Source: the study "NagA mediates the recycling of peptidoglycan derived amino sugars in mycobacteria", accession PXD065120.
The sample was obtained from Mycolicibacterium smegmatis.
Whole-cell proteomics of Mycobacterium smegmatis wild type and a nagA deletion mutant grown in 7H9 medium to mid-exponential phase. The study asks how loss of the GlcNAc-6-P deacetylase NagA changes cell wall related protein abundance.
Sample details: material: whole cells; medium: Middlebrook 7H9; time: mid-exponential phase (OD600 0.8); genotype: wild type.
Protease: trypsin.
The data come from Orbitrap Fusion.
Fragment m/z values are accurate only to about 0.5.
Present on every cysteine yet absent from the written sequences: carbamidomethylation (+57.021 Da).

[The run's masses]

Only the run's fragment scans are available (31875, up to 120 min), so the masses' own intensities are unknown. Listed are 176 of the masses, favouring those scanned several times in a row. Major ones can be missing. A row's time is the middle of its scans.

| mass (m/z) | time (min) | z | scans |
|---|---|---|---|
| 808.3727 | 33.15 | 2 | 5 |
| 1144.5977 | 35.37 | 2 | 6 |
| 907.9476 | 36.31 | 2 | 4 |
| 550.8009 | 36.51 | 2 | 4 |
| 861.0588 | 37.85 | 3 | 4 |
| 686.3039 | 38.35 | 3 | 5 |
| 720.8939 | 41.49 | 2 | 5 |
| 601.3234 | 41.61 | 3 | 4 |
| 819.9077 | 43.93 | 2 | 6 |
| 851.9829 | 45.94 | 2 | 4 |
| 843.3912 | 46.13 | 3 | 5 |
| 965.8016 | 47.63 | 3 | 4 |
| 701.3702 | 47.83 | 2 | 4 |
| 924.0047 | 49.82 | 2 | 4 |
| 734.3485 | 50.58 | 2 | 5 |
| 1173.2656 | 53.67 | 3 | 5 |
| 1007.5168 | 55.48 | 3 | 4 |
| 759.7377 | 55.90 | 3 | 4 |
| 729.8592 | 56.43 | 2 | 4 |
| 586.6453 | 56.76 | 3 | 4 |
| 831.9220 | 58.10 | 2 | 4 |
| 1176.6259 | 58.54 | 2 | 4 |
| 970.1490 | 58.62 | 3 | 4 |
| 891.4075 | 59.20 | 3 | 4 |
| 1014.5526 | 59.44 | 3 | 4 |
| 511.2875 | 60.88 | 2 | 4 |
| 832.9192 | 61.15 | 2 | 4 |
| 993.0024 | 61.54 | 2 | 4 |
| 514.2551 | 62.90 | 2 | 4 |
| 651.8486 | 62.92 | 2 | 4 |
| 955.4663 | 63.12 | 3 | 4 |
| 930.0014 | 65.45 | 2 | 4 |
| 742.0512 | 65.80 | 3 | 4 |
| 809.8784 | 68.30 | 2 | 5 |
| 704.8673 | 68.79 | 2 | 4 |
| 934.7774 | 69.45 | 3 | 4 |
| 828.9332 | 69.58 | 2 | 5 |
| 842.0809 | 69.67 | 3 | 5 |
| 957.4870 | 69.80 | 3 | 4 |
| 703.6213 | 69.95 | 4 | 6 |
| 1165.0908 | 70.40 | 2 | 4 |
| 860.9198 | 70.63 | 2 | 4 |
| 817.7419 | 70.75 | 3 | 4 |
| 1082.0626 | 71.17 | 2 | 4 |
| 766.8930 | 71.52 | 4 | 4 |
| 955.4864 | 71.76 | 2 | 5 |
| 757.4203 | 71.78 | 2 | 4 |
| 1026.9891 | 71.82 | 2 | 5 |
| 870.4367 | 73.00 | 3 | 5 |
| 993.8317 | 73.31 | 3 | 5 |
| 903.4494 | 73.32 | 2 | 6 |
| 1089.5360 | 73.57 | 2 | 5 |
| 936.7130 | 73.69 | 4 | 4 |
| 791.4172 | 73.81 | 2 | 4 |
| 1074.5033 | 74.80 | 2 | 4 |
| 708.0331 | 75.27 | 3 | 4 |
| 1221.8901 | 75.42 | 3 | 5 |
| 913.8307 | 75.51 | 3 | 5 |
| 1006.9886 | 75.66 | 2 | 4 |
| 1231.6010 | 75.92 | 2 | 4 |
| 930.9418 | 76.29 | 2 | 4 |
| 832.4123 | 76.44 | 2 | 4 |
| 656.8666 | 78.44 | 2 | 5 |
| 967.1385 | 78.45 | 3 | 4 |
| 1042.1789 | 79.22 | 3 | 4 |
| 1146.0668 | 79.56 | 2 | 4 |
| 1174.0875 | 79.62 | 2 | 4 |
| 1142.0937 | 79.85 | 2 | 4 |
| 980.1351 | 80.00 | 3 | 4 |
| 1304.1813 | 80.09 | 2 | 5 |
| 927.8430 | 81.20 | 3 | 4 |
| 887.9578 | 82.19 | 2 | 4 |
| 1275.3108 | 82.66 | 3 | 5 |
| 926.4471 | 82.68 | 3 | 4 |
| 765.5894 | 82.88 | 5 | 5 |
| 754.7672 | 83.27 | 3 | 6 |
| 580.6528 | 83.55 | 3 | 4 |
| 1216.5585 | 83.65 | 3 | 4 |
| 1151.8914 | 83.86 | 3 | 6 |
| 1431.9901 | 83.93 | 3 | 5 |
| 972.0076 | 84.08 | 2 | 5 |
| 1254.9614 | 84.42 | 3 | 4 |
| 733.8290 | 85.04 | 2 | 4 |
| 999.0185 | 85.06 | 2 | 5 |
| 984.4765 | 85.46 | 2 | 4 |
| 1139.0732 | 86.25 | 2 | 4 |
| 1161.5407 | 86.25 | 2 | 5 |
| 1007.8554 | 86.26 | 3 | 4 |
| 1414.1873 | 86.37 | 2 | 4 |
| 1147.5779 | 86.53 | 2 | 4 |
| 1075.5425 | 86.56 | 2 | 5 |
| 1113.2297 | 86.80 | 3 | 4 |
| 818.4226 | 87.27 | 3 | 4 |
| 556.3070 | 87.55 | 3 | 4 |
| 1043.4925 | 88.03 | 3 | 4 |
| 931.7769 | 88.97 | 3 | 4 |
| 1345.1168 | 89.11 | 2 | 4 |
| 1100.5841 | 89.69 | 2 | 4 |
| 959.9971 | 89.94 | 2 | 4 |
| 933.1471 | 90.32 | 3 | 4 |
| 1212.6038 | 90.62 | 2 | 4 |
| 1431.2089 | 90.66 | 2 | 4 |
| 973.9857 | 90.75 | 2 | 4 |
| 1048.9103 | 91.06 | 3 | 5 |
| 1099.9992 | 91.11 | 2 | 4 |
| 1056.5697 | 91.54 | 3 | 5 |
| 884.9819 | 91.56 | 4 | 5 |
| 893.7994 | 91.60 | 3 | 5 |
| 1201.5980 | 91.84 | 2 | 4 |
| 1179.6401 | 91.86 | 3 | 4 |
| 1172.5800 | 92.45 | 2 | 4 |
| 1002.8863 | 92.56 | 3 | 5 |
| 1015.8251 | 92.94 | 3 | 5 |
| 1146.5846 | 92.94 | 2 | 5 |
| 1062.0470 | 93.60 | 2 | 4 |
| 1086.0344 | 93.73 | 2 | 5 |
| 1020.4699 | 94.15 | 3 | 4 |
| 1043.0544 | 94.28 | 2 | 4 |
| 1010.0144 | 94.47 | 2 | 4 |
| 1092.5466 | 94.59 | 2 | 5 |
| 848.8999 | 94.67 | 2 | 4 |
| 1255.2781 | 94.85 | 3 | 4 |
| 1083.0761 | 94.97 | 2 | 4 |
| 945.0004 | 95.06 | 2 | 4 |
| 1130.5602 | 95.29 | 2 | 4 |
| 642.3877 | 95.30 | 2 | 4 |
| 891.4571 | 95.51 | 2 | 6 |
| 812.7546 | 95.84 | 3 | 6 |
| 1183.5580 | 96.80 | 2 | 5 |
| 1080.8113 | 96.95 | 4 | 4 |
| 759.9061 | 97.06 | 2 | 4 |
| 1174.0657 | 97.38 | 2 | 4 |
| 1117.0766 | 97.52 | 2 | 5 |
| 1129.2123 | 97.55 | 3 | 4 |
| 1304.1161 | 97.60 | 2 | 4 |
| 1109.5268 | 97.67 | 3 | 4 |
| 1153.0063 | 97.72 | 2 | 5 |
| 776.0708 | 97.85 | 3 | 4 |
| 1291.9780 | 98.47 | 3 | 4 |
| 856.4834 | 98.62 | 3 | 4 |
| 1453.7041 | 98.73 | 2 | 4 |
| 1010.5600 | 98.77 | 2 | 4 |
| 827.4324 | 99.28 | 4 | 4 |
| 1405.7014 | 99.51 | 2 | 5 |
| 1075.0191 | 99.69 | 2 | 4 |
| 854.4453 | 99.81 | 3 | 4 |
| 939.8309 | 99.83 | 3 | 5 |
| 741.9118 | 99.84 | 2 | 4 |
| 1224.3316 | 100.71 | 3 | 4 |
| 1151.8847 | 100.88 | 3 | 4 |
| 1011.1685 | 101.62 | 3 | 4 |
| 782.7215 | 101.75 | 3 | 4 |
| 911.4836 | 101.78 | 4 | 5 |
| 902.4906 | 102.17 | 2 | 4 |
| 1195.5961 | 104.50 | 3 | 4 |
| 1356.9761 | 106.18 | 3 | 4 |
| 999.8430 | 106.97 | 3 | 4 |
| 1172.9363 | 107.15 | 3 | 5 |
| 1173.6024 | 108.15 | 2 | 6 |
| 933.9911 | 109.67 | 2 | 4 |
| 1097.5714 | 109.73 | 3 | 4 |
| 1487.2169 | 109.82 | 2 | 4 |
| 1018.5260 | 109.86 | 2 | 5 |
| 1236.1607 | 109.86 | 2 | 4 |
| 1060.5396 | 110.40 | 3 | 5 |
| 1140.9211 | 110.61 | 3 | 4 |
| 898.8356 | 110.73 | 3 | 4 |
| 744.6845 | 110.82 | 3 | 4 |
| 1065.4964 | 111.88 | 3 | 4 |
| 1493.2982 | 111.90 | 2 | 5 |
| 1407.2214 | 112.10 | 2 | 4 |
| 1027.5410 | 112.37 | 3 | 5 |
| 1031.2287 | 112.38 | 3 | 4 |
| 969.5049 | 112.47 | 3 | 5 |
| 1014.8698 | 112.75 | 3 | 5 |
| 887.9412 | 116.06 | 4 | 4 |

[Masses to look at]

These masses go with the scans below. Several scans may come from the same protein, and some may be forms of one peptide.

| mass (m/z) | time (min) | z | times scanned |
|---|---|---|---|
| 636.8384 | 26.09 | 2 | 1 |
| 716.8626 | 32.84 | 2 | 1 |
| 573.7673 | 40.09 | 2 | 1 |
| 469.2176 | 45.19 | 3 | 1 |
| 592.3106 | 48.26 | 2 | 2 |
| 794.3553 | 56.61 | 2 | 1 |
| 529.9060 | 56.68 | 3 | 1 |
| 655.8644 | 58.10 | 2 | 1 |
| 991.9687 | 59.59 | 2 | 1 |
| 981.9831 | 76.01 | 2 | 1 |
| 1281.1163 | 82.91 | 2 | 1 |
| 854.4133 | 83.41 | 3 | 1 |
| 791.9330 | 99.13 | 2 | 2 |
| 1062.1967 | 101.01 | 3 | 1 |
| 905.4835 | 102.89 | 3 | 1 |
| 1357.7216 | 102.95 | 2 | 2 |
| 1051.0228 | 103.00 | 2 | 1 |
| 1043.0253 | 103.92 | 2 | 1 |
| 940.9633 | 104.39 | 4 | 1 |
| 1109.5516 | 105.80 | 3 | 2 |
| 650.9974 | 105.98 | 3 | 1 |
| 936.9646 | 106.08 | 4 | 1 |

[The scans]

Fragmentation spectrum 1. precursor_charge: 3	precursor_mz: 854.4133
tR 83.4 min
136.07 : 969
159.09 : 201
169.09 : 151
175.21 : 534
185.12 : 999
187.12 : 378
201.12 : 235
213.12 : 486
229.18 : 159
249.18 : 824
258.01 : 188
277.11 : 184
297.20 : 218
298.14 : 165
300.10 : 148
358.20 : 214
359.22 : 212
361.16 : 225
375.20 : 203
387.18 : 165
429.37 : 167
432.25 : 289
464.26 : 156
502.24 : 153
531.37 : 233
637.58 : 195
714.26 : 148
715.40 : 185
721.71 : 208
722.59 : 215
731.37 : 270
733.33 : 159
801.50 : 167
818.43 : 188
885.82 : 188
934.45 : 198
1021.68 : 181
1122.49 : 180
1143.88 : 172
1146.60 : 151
Proposed peptide: YLEDAAELDVPAKVDDDVADEIR (high)
Source protein: D-alanine--D-alanine ligase (ddl, A0QUZ7)
Matched peaks:
* 136.07 = immonium Y
* 175.21 = y1
* 249.18 = a2
* 277.11 = b2
* 721.71 = y13(2+)
* 885.82 = y16(2+)
* 1146.60 = y10

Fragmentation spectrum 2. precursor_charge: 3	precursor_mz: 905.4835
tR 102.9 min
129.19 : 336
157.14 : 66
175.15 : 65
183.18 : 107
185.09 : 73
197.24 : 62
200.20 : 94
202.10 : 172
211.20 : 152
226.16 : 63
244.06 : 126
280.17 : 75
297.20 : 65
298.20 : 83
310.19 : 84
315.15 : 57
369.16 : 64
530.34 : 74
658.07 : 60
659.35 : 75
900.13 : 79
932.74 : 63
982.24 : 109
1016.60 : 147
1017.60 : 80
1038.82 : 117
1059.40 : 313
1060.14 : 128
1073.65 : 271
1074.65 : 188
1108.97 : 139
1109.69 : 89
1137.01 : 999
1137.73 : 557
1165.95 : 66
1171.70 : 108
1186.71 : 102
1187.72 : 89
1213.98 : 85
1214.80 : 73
Proposed peptide: SNSPLVGTSTEIVDKLGPFIEAGVQR (high)
Source protein: Monooxygenase (MSMEG_0702, A0QQC1)
Matched peaks:
* 157.14 = y1-18
* 175.15 = y1
* 185.09 = b2-17
* 202.10 = b2
* 369.16 = b4-17
* 530.34 = y5
* 658.07 = y12(2+)
* 659.35 = y6
* 1016.60 = y9
* 1017.60 = y9 iso1
* 1059.40 = y20(2+)
* 1073.65 = y10
* 1074.65 = y10 iso1
* 1108.97 = y21(2+)
* 1186.71 = y11
* 1187.72 = y11 iso1
* 1213.98 = y23(2+)

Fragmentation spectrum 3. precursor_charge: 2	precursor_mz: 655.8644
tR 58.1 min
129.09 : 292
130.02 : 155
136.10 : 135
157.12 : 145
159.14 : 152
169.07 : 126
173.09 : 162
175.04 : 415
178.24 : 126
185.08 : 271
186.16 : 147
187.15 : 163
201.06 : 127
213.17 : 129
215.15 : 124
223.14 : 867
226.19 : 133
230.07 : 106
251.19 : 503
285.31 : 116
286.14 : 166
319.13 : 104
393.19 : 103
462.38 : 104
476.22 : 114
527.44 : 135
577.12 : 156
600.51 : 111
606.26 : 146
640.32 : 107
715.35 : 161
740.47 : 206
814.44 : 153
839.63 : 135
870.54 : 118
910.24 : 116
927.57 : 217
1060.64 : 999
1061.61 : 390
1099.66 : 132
Proposed peptide: HLPTQLVEAFR (high)
Source protein: GTPase HflX (hflX, A0QVY1)
Matched peaks:
* 157.12 = y1-18
* 175.04 = y1
* 223.14 = a2
* 251.19 = b2
* 393.19 = y3
* 577.12 = b5
* 1060.64 = y9
* 1061.61 = y9 iso1

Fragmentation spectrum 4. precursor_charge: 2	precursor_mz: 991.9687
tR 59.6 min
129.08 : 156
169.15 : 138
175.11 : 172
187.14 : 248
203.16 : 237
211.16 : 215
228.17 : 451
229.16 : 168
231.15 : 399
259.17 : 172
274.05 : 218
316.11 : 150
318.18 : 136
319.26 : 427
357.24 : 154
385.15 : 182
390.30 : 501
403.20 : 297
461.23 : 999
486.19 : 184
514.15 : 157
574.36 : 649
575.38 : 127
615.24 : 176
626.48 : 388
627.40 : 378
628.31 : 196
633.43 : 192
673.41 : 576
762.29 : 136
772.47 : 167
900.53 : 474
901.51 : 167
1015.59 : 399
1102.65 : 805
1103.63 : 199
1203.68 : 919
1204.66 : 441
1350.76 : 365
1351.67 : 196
Proposed peptide: TESGEEFTSDQVVIAAGSR (very high)
Source protein: Pyridine nucleotide-disulfide oxidoreductase dimerization region (gorA, I7G0D4)
Matched peaks:
* 175.11 = y1
* 203.16 = a2
* 231.15 = b2
* 318.18 = b3
* 319.26 = y3
* 357.24 = b4-18
* 390.30 = y4
* 461.23 = y5
* 486.19 = b5-18
* 574.36 = y6
* 575.38 = y6 iso1
* 615.24 = b6-18
* 633.43 = b6
* 673.41 = y7
* 762.29 = b7-18
* 772.47 = y8
* 900.53 = y9
* 901.51 = y9 iso1
* 1015.59 = y10
* 1102.65 = y11
* 1103.63 = y11 iso1
* 1203.68 = y12
* 1204.66 = y12 iso1
* 1350.76 = y13
* 1351.67 = y13 iso1

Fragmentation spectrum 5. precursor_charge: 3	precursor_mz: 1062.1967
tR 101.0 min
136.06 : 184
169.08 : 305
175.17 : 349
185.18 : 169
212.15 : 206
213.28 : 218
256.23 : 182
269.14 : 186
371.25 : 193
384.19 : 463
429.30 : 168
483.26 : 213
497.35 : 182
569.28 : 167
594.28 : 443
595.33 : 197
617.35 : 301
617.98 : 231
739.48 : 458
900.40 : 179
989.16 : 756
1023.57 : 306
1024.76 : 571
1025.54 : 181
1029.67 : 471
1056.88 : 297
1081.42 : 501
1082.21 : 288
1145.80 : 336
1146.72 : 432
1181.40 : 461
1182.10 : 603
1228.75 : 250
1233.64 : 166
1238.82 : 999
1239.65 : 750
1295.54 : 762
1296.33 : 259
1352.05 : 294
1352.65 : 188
Proposed peptide: VPNGDLLDAELAGVEVDEDGRVIVDQYQR (high)
Source protein: Pyridine nucleotide-disulfide oxidoreductase dimerization region (gorA, I7G0D4)
Matched peaks:
* 136.06 = immonium Y
* 169.08 = a2
* 175.17 = y1
* 483.26 = b5
* 569.28 = b11(2+)
* 594.28 = y4
* 595.33 = y4 iso1
* 617.35 = y10(2+)
* 739.48 = y12(2+)
* 989.16 = y17(2+)
* 1024.76 = y18(2+)
* 1029.67 = y28(3+)
* 1081.42 = y19(2+)
* 1145.80 = y20(2+)
* 1181.40 = y21(2+)
* 1233.64 = y10
* 1238.82 = y22(2+) or b24(2+)
* 1295.54 = y23(2+)
* 1352.05 = y24(2+)

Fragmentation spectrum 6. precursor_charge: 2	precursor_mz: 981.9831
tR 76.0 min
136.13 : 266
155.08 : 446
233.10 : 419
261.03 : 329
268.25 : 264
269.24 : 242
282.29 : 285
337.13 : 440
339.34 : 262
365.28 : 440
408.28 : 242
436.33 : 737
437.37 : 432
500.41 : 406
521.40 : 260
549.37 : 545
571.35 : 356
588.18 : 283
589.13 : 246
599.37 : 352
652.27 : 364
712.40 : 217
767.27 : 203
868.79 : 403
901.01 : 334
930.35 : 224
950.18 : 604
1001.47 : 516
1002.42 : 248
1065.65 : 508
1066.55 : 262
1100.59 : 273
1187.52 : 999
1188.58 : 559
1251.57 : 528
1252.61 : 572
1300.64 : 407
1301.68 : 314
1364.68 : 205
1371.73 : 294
Proposed peptide: YPGPLAISVAQVDEM[Oxidation]SGGR (high)
Source protein: Monooxygenase (MSMEG_0702, A0QQC1)
Matched peaks:
* 233.10 = a2
* 261.03 = b2
* 571.35 = a6
* 599.37 = b6
* 652.27 = y6
* 712.40 = b7
* 767.27 = y7
* 1065.65 = y10
* 1066.55 = y10 iso1
* 1251.57 = y12
* 1364.68 = y13

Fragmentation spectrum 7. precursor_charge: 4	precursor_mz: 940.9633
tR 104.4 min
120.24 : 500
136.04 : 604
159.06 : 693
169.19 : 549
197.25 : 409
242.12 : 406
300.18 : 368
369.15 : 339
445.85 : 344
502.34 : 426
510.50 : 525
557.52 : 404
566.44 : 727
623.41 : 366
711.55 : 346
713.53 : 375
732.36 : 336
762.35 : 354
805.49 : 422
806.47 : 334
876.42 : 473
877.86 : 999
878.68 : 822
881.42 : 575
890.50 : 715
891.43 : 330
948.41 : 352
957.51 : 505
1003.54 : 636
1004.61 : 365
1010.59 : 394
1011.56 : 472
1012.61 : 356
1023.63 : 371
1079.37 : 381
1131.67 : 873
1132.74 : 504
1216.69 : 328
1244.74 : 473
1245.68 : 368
Proposed peptide: FDRLTEQLQILTGM[Oxidation]WGTPVGDTFDFAGTHYTVK (high)
Source protein: Monooxygenase (MSMEG_0702, A0QQC1)
Matched peaks:
* 120.24 = immonium F
* 136.04 = immonium Y
* 159.06 = immonium W
* 445.85 = b7(2+)
* 502.34 = b8(2+)
* 510.50 = y4
* 566.44 = b9(2+)
* 762.35 = b6
* 805.49 = y7
* 876.42 = y8
* 877.86 = y16(2+) or y24(3+)
* 890.50 = b7
* 891.43 = b7 iso1
* 1003.54 = b8
* 1004.61 = b8 iso1
* 1023.63 = y9
* 1131.67 = b9
* 1132.74 = b9 iso1
* 1244.74 = b10
* 1245.68 = b10 iso1

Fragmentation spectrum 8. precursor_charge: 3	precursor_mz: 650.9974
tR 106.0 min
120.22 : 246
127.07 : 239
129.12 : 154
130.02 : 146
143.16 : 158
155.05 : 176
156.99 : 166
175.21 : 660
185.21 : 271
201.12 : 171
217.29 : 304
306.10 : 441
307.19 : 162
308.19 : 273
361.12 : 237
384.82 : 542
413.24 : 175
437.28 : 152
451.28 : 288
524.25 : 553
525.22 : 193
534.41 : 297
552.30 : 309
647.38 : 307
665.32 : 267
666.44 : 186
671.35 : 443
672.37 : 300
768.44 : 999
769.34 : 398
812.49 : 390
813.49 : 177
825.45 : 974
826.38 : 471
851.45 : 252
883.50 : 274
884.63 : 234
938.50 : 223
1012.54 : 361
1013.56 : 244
Proposed peptide: DVVHTLFAEIGPFYADR selected as M+1 (high)
Source protein: Large ribosomal subunit protein bL17 (rplQ, A0QSL9)
Matched peaks:
* 120.22 = immonium F
* 175.21 = y1
* 361.12 = y3
* 384.82 = y6(2+)
* 413.24 = y7(2+)
* 451.28 = b4
* 524.25 = y4
* 525.22 = y4 iso1
* 534.41 = y9(2+)
* 552.30 = b5
* 647.38 = b6-18
* 665.32 = b6
* 671.35 = y5
* 768.44 = y6
* 769.34 = y6 iso1
* 812.49 = b7
* 813.49 = b7 iso1
* 825.45 = y7
* 826.38 = y7 iso1
* 883.50 = b8
* 938.50 = y8
* 1012.54 = b9
* 1013.56 = b9 iso1

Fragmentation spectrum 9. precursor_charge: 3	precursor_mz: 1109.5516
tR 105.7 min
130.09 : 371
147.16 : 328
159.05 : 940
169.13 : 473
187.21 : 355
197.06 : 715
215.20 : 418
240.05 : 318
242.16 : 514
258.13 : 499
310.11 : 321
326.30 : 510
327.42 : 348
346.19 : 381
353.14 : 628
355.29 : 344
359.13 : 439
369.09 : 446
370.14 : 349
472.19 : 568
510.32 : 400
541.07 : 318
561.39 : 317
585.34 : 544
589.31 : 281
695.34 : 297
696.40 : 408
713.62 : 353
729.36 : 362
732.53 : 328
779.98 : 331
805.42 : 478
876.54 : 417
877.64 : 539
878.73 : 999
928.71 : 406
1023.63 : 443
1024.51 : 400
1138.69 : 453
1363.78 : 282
Compared with scan 7, the neutral mass is about 434.19 Da lighter. The peaks in common include scan 7's y4, y7, y8 and y9.
Proposed peptide: LTEQLQILTGMWGTPVGDTFDFAGTHYTVK (high)
Source protein: Monooxygenase (MSMEG_0702, A0QQC1)
Matched peaks:
* 147.16 = y1
* 159.05 = immonium W
* 187.21 = a2
* 215.20 = b2
* 472.19 = b4
* 510.32 = y4
* 585.34 = b5
* 695.34 = b6-18
* 696.40 = b6-17
* 779.98 = y14(2+)
* 805.42 = y7
* 876.54 = y8
* 928.71 = y17(2+)
* 1023.63 = y9
* 1138.69 = y10

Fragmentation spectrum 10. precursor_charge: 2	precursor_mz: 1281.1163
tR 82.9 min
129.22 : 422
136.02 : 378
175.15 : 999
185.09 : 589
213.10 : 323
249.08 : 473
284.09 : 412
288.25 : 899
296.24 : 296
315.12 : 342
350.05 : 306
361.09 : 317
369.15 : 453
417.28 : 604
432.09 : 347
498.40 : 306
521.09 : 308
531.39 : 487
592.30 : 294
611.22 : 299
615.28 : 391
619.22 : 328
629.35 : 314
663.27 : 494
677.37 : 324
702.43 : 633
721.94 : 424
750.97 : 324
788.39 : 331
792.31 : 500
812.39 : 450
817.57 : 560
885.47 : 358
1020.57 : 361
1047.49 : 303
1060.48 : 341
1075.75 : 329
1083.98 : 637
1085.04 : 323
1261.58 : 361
The same neutral mass as scan 1, in a different charge state. Recurring here: scan 1's y1, y13(2+) and y16(2+).
Proposed peptide: YLEDAAELDVPAKVDDDVADEIR (very high)
Source protein: D-alanine--D-alanine ligase (ddl, A0QUZ7)
Matched peaks:
* 175.15 = y1
* 249.08 = a2
* 288.25 = y2
* 417.28 = y3
* 592.30 = b5
* 663.27 = b6
* 702.43 = y6
* 721.94 = y13(2+)
* 792.31 = b7
* 817.57 = y7
* 885.47 = y16(2+)
* 1020.57 = b9
* 1047.49 = y9

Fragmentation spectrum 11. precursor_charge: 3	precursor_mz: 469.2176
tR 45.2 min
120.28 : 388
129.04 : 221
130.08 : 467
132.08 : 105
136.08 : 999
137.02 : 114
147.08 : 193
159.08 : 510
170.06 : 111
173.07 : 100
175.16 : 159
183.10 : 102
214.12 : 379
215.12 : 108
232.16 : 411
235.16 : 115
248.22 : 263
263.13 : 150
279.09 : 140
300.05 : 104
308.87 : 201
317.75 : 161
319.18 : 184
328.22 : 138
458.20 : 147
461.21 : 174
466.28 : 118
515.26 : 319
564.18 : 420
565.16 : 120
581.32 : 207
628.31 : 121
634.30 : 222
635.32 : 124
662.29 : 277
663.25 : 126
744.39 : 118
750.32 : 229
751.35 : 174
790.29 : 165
Proposed peptide: GREDGFYDFATK (very high)
Source protein: D-alanine--D-alanine ligase (ddl, A0QUZ7)
Matched peaks:
* 130.08 = y1-17
* 136.08 = immonium Y
* 147.08 = y1
* 214.12 = b2
* 248.22 = y2
* 319.18 = y3
* 458.20 = b4
* 466.28 = y4
* 515.26 = b5
* 581.32 = y5
* 662.29 = b6
* 663.25 = b6 iso1
* 744.39 = y6

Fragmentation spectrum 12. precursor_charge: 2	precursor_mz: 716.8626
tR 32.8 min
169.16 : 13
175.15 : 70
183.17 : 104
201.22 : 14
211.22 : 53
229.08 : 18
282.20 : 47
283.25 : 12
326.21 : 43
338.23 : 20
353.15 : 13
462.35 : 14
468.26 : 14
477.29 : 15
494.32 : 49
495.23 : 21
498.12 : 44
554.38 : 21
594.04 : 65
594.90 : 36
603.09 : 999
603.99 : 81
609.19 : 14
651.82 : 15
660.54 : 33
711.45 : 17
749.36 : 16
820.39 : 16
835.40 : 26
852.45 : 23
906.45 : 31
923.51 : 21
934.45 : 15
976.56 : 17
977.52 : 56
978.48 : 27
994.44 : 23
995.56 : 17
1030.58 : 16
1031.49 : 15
Proposed peptide: IDPIAAGGEDYRR (very high)
Source protein: Pyridine nucleotide-disulfide oxidoreductase dimerization region (gorA, I7G0D4)
Matched peaks:
* 175.15 = y1
* 211.22 = b2-18
* 326.21 = b3
* 494.32 = y3
* 495.23 = y3 iso1
* 554.38 = y10(2+)
* 603.09 = y11(2+)
* 660.54 = y12(2+)
* 835.40 = y7-17
* 852.45 = y7
* 906.45 = y8-17
* 923.51 = y8
* 977.52 = y9-17
* 978.48 = y9-17 iso1
* 994.44 = y9
* 995.56 = y9 iso1

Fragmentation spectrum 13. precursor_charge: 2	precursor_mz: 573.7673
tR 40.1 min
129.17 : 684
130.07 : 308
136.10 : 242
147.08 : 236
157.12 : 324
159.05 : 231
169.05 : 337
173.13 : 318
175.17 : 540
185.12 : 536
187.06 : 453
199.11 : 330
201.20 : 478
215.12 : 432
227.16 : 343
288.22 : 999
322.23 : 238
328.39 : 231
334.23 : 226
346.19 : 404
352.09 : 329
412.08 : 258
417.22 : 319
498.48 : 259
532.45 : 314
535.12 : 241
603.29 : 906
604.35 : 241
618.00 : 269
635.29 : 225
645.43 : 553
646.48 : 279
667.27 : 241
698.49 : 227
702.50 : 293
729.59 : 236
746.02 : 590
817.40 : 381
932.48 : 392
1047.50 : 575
Compared with scan 10, this peptide measures about 1414.70 Da lighter. The peaks in common include scan 10's y1, y2, y3, y6, y7 and y9.
Proposed peptide: VDDDVADEIR (very high)
Source protein: D-alanine--D-alanine ligase (ddl, A0QUZ7)
Matched peaks:
* 157.12 = y1-18
* 175.17 = y1
* 187.06 = a2
* 215.12 = b2
* 288.22 = y2
* 417.22 = y3
* 532.45 = y4
* 603.29 = y5
* 604.35 = y5 iso1
* 702.50 = y6
* 817.40 = y7
* 932.48 = y8
* 1047.50 = y9

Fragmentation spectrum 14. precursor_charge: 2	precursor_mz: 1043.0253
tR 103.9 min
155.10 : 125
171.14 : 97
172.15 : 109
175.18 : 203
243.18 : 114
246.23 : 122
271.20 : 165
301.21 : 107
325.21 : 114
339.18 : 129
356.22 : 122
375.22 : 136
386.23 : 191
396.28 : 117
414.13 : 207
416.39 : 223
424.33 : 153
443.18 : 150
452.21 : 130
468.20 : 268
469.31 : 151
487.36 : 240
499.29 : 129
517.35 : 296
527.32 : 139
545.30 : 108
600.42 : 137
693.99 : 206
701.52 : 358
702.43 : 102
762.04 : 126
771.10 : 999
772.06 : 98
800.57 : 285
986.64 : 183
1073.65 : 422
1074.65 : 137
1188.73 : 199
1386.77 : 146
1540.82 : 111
Proposed peptide: MAGDGLPGPTDSWVTLAGIAR (very high)
Source protein: Monooxygenase (MSMEG_0702, A0QQC1)
Matched peaks:
* 175.18 = y1 or a2
* 243.18 = b3-17
* 246.23 = y2
* 375.22 = b4
* 414.13 = b5-18
* 416.39 = y4
* 487.36 = y5
* 517.35 = a6
* 527.32 = b6-18
* 545.30 = b6
* 600.42 = y6
* 693.99 = y13(2+)
* 701.52 = y7
* 702.43 = y7 iso1
* 762.04 = y15-18(2+)
* 771.10 = y15(2+)
* 800.57 = y8
* 986.64 = y9
* 1073.65 = y10
* 1074.65 = y10 iso1
* 1188.73 = y11
* 1386.77 = y13
* 1540.82 = y15

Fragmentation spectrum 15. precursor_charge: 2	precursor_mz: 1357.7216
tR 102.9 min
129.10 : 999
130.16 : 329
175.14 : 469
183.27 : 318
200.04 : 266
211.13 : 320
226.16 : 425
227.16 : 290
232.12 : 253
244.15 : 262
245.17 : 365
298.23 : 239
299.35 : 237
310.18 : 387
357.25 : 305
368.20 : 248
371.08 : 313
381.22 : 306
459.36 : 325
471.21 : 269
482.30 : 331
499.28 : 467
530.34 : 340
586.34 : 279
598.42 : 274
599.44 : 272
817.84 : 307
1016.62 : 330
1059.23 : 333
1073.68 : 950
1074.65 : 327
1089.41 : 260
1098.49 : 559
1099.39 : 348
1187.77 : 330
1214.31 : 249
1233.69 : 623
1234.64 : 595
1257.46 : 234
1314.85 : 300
The same neutral mass as scan 2, in a different charge state and at about the same time. Shared peaks include scan 2's y1, y5, y9, y10 and y20(2+).
Proposed peptide: SNSPLVGTSTEIVDKLGPFIEAGVQR (high)
Source protein: Monooxygenase (MSMEG_0702, A0QQC1)
Matched peaks:
* 175.14 = y1
* 368.20 = b4-18
* 459.36 = y4
* 471.21 = a5
* 482.30 = b5-17
* 499.28 = b5
* 530.34 = y5
* 598.42 = b6
* 1016.62 = y9
* 1059.23 = y20(2+)
* 1073.68 = y10
* 1074.65 = y10 iso1
* 1257.46 = y24(2+)
* 1314.85 = y12

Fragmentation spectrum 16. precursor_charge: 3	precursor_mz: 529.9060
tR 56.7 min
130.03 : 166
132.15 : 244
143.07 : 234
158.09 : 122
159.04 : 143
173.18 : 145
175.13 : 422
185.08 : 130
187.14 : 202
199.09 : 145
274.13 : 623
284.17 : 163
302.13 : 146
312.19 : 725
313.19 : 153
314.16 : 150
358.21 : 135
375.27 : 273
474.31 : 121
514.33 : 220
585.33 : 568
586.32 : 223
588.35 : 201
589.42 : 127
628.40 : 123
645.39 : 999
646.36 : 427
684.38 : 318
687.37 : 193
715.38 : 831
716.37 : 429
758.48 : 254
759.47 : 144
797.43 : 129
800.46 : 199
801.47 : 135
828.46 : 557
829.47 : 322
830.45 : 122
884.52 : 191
Proposed peptide: DWDDTASLVASDHR (very high)
Source protein: Pyridine nucleotide-disulfide oxidoreductase dimerization region (gorA, I7G0D4)
Matched peaks:
* 158.09 = y1-17
* 159.04 = immonium W
* 175.13 = y1
* 274.13 = a2
* 284.17 = b2-18
* 302.13 = b2
* 312.19 = y2
* 514.33 = y4
* 585.33 = y5
* 684.38 = y6
* 797.43 = y7
* 884.52 = y8

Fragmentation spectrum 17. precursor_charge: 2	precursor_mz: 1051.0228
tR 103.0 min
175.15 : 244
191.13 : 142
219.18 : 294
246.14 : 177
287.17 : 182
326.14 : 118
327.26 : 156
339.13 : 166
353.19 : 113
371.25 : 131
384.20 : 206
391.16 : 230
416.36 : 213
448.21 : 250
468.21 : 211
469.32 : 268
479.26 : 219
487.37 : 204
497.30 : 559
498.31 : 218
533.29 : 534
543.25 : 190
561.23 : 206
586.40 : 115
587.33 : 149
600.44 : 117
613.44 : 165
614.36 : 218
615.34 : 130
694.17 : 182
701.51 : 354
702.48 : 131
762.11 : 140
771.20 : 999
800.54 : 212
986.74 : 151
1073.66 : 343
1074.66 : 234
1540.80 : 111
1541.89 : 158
Against scan 14, the neutral mass is about 15.99 Da heavier. Recurring here: scan 14's y6, y7, y8, y9, y10, y13(2+), y15 and y15(2+). Moved by the same mass: that scan's b4 to 391.16, b6 to 561.23.
Proposed peptide: M[Oxidation]AGDGLPGPTDSWVTLAGIAR (very high)
Source protein: Monooxygenase (MSMEG_0702, A0QQC1)
Matched peaks:
* 175.15 = y1
* 191.13 = a2
* 219.18 = b2
* 246.14 = y2
* 391.16 = b4
* 416.36 = y4
* 448.21 = b5
* 469.32 = y5-18
* 487.37 = y5
* 533.29 = a6
* 543.25 = b6-18
* 561.23 = b6
* 600.44 = y6
* 694.17 = y13(2+)
* 701.51 = y7
* 702.48 = y7 iso1
* 762.11 = y15-18(2+)
* 771.20 = y15(2+)
* 800.54 = y8
* 986.74 = y9
* 1073.66 = y10
* 1074.66 = y10 iso1
* 1540.80 = y15

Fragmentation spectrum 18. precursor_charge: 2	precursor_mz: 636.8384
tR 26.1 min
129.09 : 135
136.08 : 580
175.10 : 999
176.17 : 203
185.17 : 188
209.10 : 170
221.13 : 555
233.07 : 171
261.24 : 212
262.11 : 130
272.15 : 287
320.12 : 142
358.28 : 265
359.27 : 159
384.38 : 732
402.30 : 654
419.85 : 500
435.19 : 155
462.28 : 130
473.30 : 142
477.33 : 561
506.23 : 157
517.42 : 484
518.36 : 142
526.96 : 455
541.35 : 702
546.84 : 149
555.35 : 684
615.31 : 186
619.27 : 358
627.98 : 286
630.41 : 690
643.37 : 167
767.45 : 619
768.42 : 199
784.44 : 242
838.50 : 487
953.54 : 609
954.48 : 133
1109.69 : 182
Proposed peptide: YGVDAHIDKVR (very high)
Source protein: Pyridine nucleotide-disulfide oxidoreductase dimerization region (gorA, I7G0D4)
Matched peaks:
* 175.10 = y1
* 221.13 = b2
* 320.12 = b3
* 384.38 = y6(2+) or y3-18
* 402.30 = y3
* 419.85 = y7(2+)
* 435.19 = b4
* 477.33 = y8(2+)
* 506.23 = b5
* 517.42 = y4
* 518.36 = y4 iso1
* 526.96 = y9(2+)
* 555.35 = y10(2+)
* 615.31 = a6
* 627.98 = precursor-18(2+)
* 630.41 = y5
* 643.37 = b6
* 767.45 = y6
* 768.42 = y6 iso1
* 838.50 = y7
* 953.54 = y8
* 954.48 = y8 iso1
* 1109.69 = y10

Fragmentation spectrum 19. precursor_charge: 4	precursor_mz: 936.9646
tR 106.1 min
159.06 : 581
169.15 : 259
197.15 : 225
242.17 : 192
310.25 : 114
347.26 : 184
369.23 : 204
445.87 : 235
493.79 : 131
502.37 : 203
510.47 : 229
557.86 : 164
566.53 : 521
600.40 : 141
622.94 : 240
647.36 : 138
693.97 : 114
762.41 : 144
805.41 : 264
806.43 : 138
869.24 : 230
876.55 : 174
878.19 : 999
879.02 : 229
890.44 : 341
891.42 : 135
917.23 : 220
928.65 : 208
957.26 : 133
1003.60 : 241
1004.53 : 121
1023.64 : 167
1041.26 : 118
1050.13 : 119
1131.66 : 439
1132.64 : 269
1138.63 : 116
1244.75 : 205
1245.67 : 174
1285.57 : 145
Relative to scan 7, this peptide measures about 15.99 Da lighter. Shared peaks include scan 7's b8(2+), b9, b9(2+), b10, y4, y7, y8 and y9.
Proposed peptide: FDRLTEQLQILTGMWGTPVGDTFDFAGTHYTVK (very high)
Source protein: Monooxygenase (MSMEG_0702, A0QQC1)
Matched peaks:
* 159.06 = immonium W
* 347.26 = y3
* 445.87 = b7(2+)
* 502.37 = b8(2+)
* 510.47 = y4
* 566.53 = b9(2+)
* 622.94 = b10(2+)
* 647.36 = y5
* 693.97 = y12(2+)
* 762.41 = b6
* 805.41 = y7
* 806.43 = y7 iso1
* 869.24 = y16-18(2+)
* 876.55 = y8
* 878.19 = y16(2+)
* 890.44 = b7
* 891.42 = b7 iso1
* 917.23 = b15(2+)
* 928.65 = y17(2+)
* 957.26 = y18(2+)
* 1003.60 = b8
* 1004.53 = b8 iso1
* 1023.64 = y9
* 1041.26 = y19-18(2+)
* 1050.13 = y19(2+)
* 1131.66 = b9
* 1132.64 = b9 iso1
* 1138.63 = y10
* 1244.75 = b10
* 1245.67 = b10 iso1
* 1285.57 = y11

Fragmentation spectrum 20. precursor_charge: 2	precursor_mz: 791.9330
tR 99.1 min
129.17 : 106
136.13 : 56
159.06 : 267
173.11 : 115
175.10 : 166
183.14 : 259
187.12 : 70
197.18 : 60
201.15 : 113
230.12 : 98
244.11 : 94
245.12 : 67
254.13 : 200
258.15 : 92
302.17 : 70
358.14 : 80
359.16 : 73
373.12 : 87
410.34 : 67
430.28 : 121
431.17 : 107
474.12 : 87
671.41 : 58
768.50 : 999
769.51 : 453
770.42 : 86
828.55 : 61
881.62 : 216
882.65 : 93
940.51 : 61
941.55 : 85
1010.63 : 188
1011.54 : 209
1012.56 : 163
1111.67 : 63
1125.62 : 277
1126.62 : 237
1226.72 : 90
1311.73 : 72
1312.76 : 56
Proposed peptide: VTAWDELPAAVALAR (very high)
Source protein: D-alanine--D-alanine ligase (ddl, A0QUZ7)
Matched peaks:
* 159.06 = immonium W
* 173.11 = a2
* 175.10 = y1
* 183.14 = b2-18
* 201.15 = b2
* 244.11 = a3
* 254.13 = b3-18
* 430.28 = y4
* 671.41 = y7
* 768.50 = y8
* 769.51 = y8 iso1
* 881.62 = y9
* 882.65 = y9 iso1
* 1010.63 = y10
* 1125.62 = y11
* 1126.62 = y11 iso1
* 1311.73 = y12
* 1312.76 = y12 iso1

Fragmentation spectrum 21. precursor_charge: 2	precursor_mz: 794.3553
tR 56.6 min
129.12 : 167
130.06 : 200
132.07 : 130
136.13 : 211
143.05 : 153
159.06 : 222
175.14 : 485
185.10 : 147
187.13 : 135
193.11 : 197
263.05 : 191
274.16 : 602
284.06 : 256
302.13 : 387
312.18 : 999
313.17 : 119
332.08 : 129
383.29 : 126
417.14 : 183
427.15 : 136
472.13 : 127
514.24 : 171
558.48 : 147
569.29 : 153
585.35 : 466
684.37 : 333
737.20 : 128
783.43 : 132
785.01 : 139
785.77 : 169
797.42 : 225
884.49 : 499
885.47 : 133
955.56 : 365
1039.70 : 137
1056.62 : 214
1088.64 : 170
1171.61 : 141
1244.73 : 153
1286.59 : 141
The same neutral mass as scan 16, at another charge and at about the same time. The peaks in common include that scan's b2, y1, y2, y4, y5, y6, y7 and y8.
Proposed peptide: DWDDTASLVASDHR (very high)
Source protein: Pyridine nucleotide-disulfide oxidoreductase dimerization region (gorA, I7G0D4)
Matched peaks:
* 159.06 = immonium W
* 175.14 = y1
* 274.16 = a2
* 284.06 = b2-18
* 302.13 = b2
* 312.18 = y2
* 417.14 = b3
* 427.15 = y3
* 514.24 = y4
* 585.35 = y5
* 684.37 = y6
* 737.20 = y13(2+)
* 797.42 = y7
* 884.49 = y8
* 885.47 = y8 iso1
* 955.56 = y9
* 1056.62 = y10
* 1171.61 = y11
* 1286.59 = y12

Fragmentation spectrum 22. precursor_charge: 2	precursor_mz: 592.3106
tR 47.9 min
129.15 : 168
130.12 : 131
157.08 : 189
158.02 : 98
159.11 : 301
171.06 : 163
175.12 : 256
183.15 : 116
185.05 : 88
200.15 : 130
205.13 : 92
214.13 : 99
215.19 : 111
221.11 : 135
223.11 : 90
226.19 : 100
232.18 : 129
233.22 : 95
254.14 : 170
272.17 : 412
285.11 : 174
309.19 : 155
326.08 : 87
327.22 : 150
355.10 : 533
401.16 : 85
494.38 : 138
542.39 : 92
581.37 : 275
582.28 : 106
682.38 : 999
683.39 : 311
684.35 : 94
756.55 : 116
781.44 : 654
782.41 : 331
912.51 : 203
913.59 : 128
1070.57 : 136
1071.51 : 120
Proposed peptide: LGTMVTSATFR (very high)
Source protein: Monooxygenase (MSMEG_0702, A0QQC1)
Matched peaks:
* 157.08 = y1-18
* 171.06 = b2
* 175.12 = y1
* 254.14 = b3-18
* 272.17 = b3
* 494.38 = y4
* 581.37 = y5
* 582.28 = y5 iso1
* 682.38 = y6
* 683.39 = y6 iso1
* 781.44 = y7
* 782.41 = y7 iso1
* 912.51 = y8
* 913.59 = y8 iso1
* 1070.57 = y10

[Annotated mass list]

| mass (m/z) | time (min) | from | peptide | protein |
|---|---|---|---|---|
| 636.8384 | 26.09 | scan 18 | YGVDAHIDKVR | gorA |
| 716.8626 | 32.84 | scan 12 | IDPIAAGGEDYRR | gorA |
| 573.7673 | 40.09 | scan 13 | VDDDVADEIR | ddl |
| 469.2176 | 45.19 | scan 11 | GREDGFYDFATK | ddl |
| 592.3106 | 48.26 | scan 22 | LGTMVTSATFR | Monooxygenase (A0QQC1) |
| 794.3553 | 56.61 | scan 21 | DWDDTASLVASDHR | gorA |
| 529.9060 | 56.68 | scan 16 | DWDDTASLVASDHR | gorA |
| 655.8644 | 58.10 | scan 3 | HLPTQLVEAFR | hflX |
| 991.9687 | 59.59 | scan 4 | TESGEEFTSDQVVIAAGSR | gorA |
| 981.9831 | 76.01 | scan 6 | YPGPLAISVAQVDEM[Oxidation]SGGR | Monooxygenase (A0QQC1) |
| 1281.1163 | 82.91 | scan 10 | YLEDAAELDVPAKVDDDVADEIR | ddl |
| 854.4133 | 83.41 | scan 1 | YLEDAAELDVPAKVDDDVADEIR | ddl |
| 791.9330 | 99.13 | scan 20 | VTAWDELPAAVALAR | ddl |
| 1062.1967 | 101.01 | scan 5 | VPNGDLLDAELAGVEVDEDGRVIVDQYQR | gorA |
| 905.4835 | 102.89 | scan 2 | SNSPLVGTSTEIVDKLGPFIEAGVQR | Monooxygenase (A0QQC1) |
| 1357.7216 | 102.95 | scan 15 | SNSPLVGTSTEIVDKLGPFIEAGVQR | Monooxygenase (A0QQC1) |
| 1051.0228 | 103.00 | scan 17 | M[Oxidation]AGDGLPGPTDSWVTLAGIAR | Monooxygenase (A0QQC1) |
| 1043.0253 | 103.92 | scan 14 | MAGDGLPGPTDSWVTLAGIAR | Monooxygenase (A0QQC1) |
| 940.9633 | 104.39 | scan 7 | FDRLTEQLQILTGM[Oxidation]WGTPVGDTFDFAGTHYTVK | Monooxygenase (A0QQC1) |
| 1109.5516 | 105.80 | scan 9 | LTEQLQILTGMWGTPVGDTFDFAGTHYTVK | Monooxygenase (A0QQC1) |
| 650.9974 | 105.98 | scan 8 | DVVHTLFAEIGPFYADR selected as M+1 | rplQ |
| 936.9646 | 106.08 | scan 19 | FDRLTEQLQILTGMWGTPVGDTFDFAGTHYTVK | Monooxygenase (A0QQC1) |

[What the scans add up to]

- Scans 1, 10, 11, 13 and 20: 4 peptides of D-alanine--D-alanine ligase (ddl, A0QUZ7). These scans cover residues 207-221 and 265-299 of its 373 residues.
- Scans 2, 6, 7, 9, 14, 15, 17, 19 and 22: 6 peptides of Monooxygenase (MSMEG_0702, A0QQC1). These scans cover residues 42-62, 69-98, 126-158 and 259-284 of its 310 residues.
- Scans 4, 5, 12, 16, 18 and 21: 5 peptides of Pyridine nucleotide-disulfide oxidoreductase dimerization region (gorA, I7G0D4). These scans cover residues 66-76, 88-100, 127-145, 267-295 and 331-344 of its 461 residues.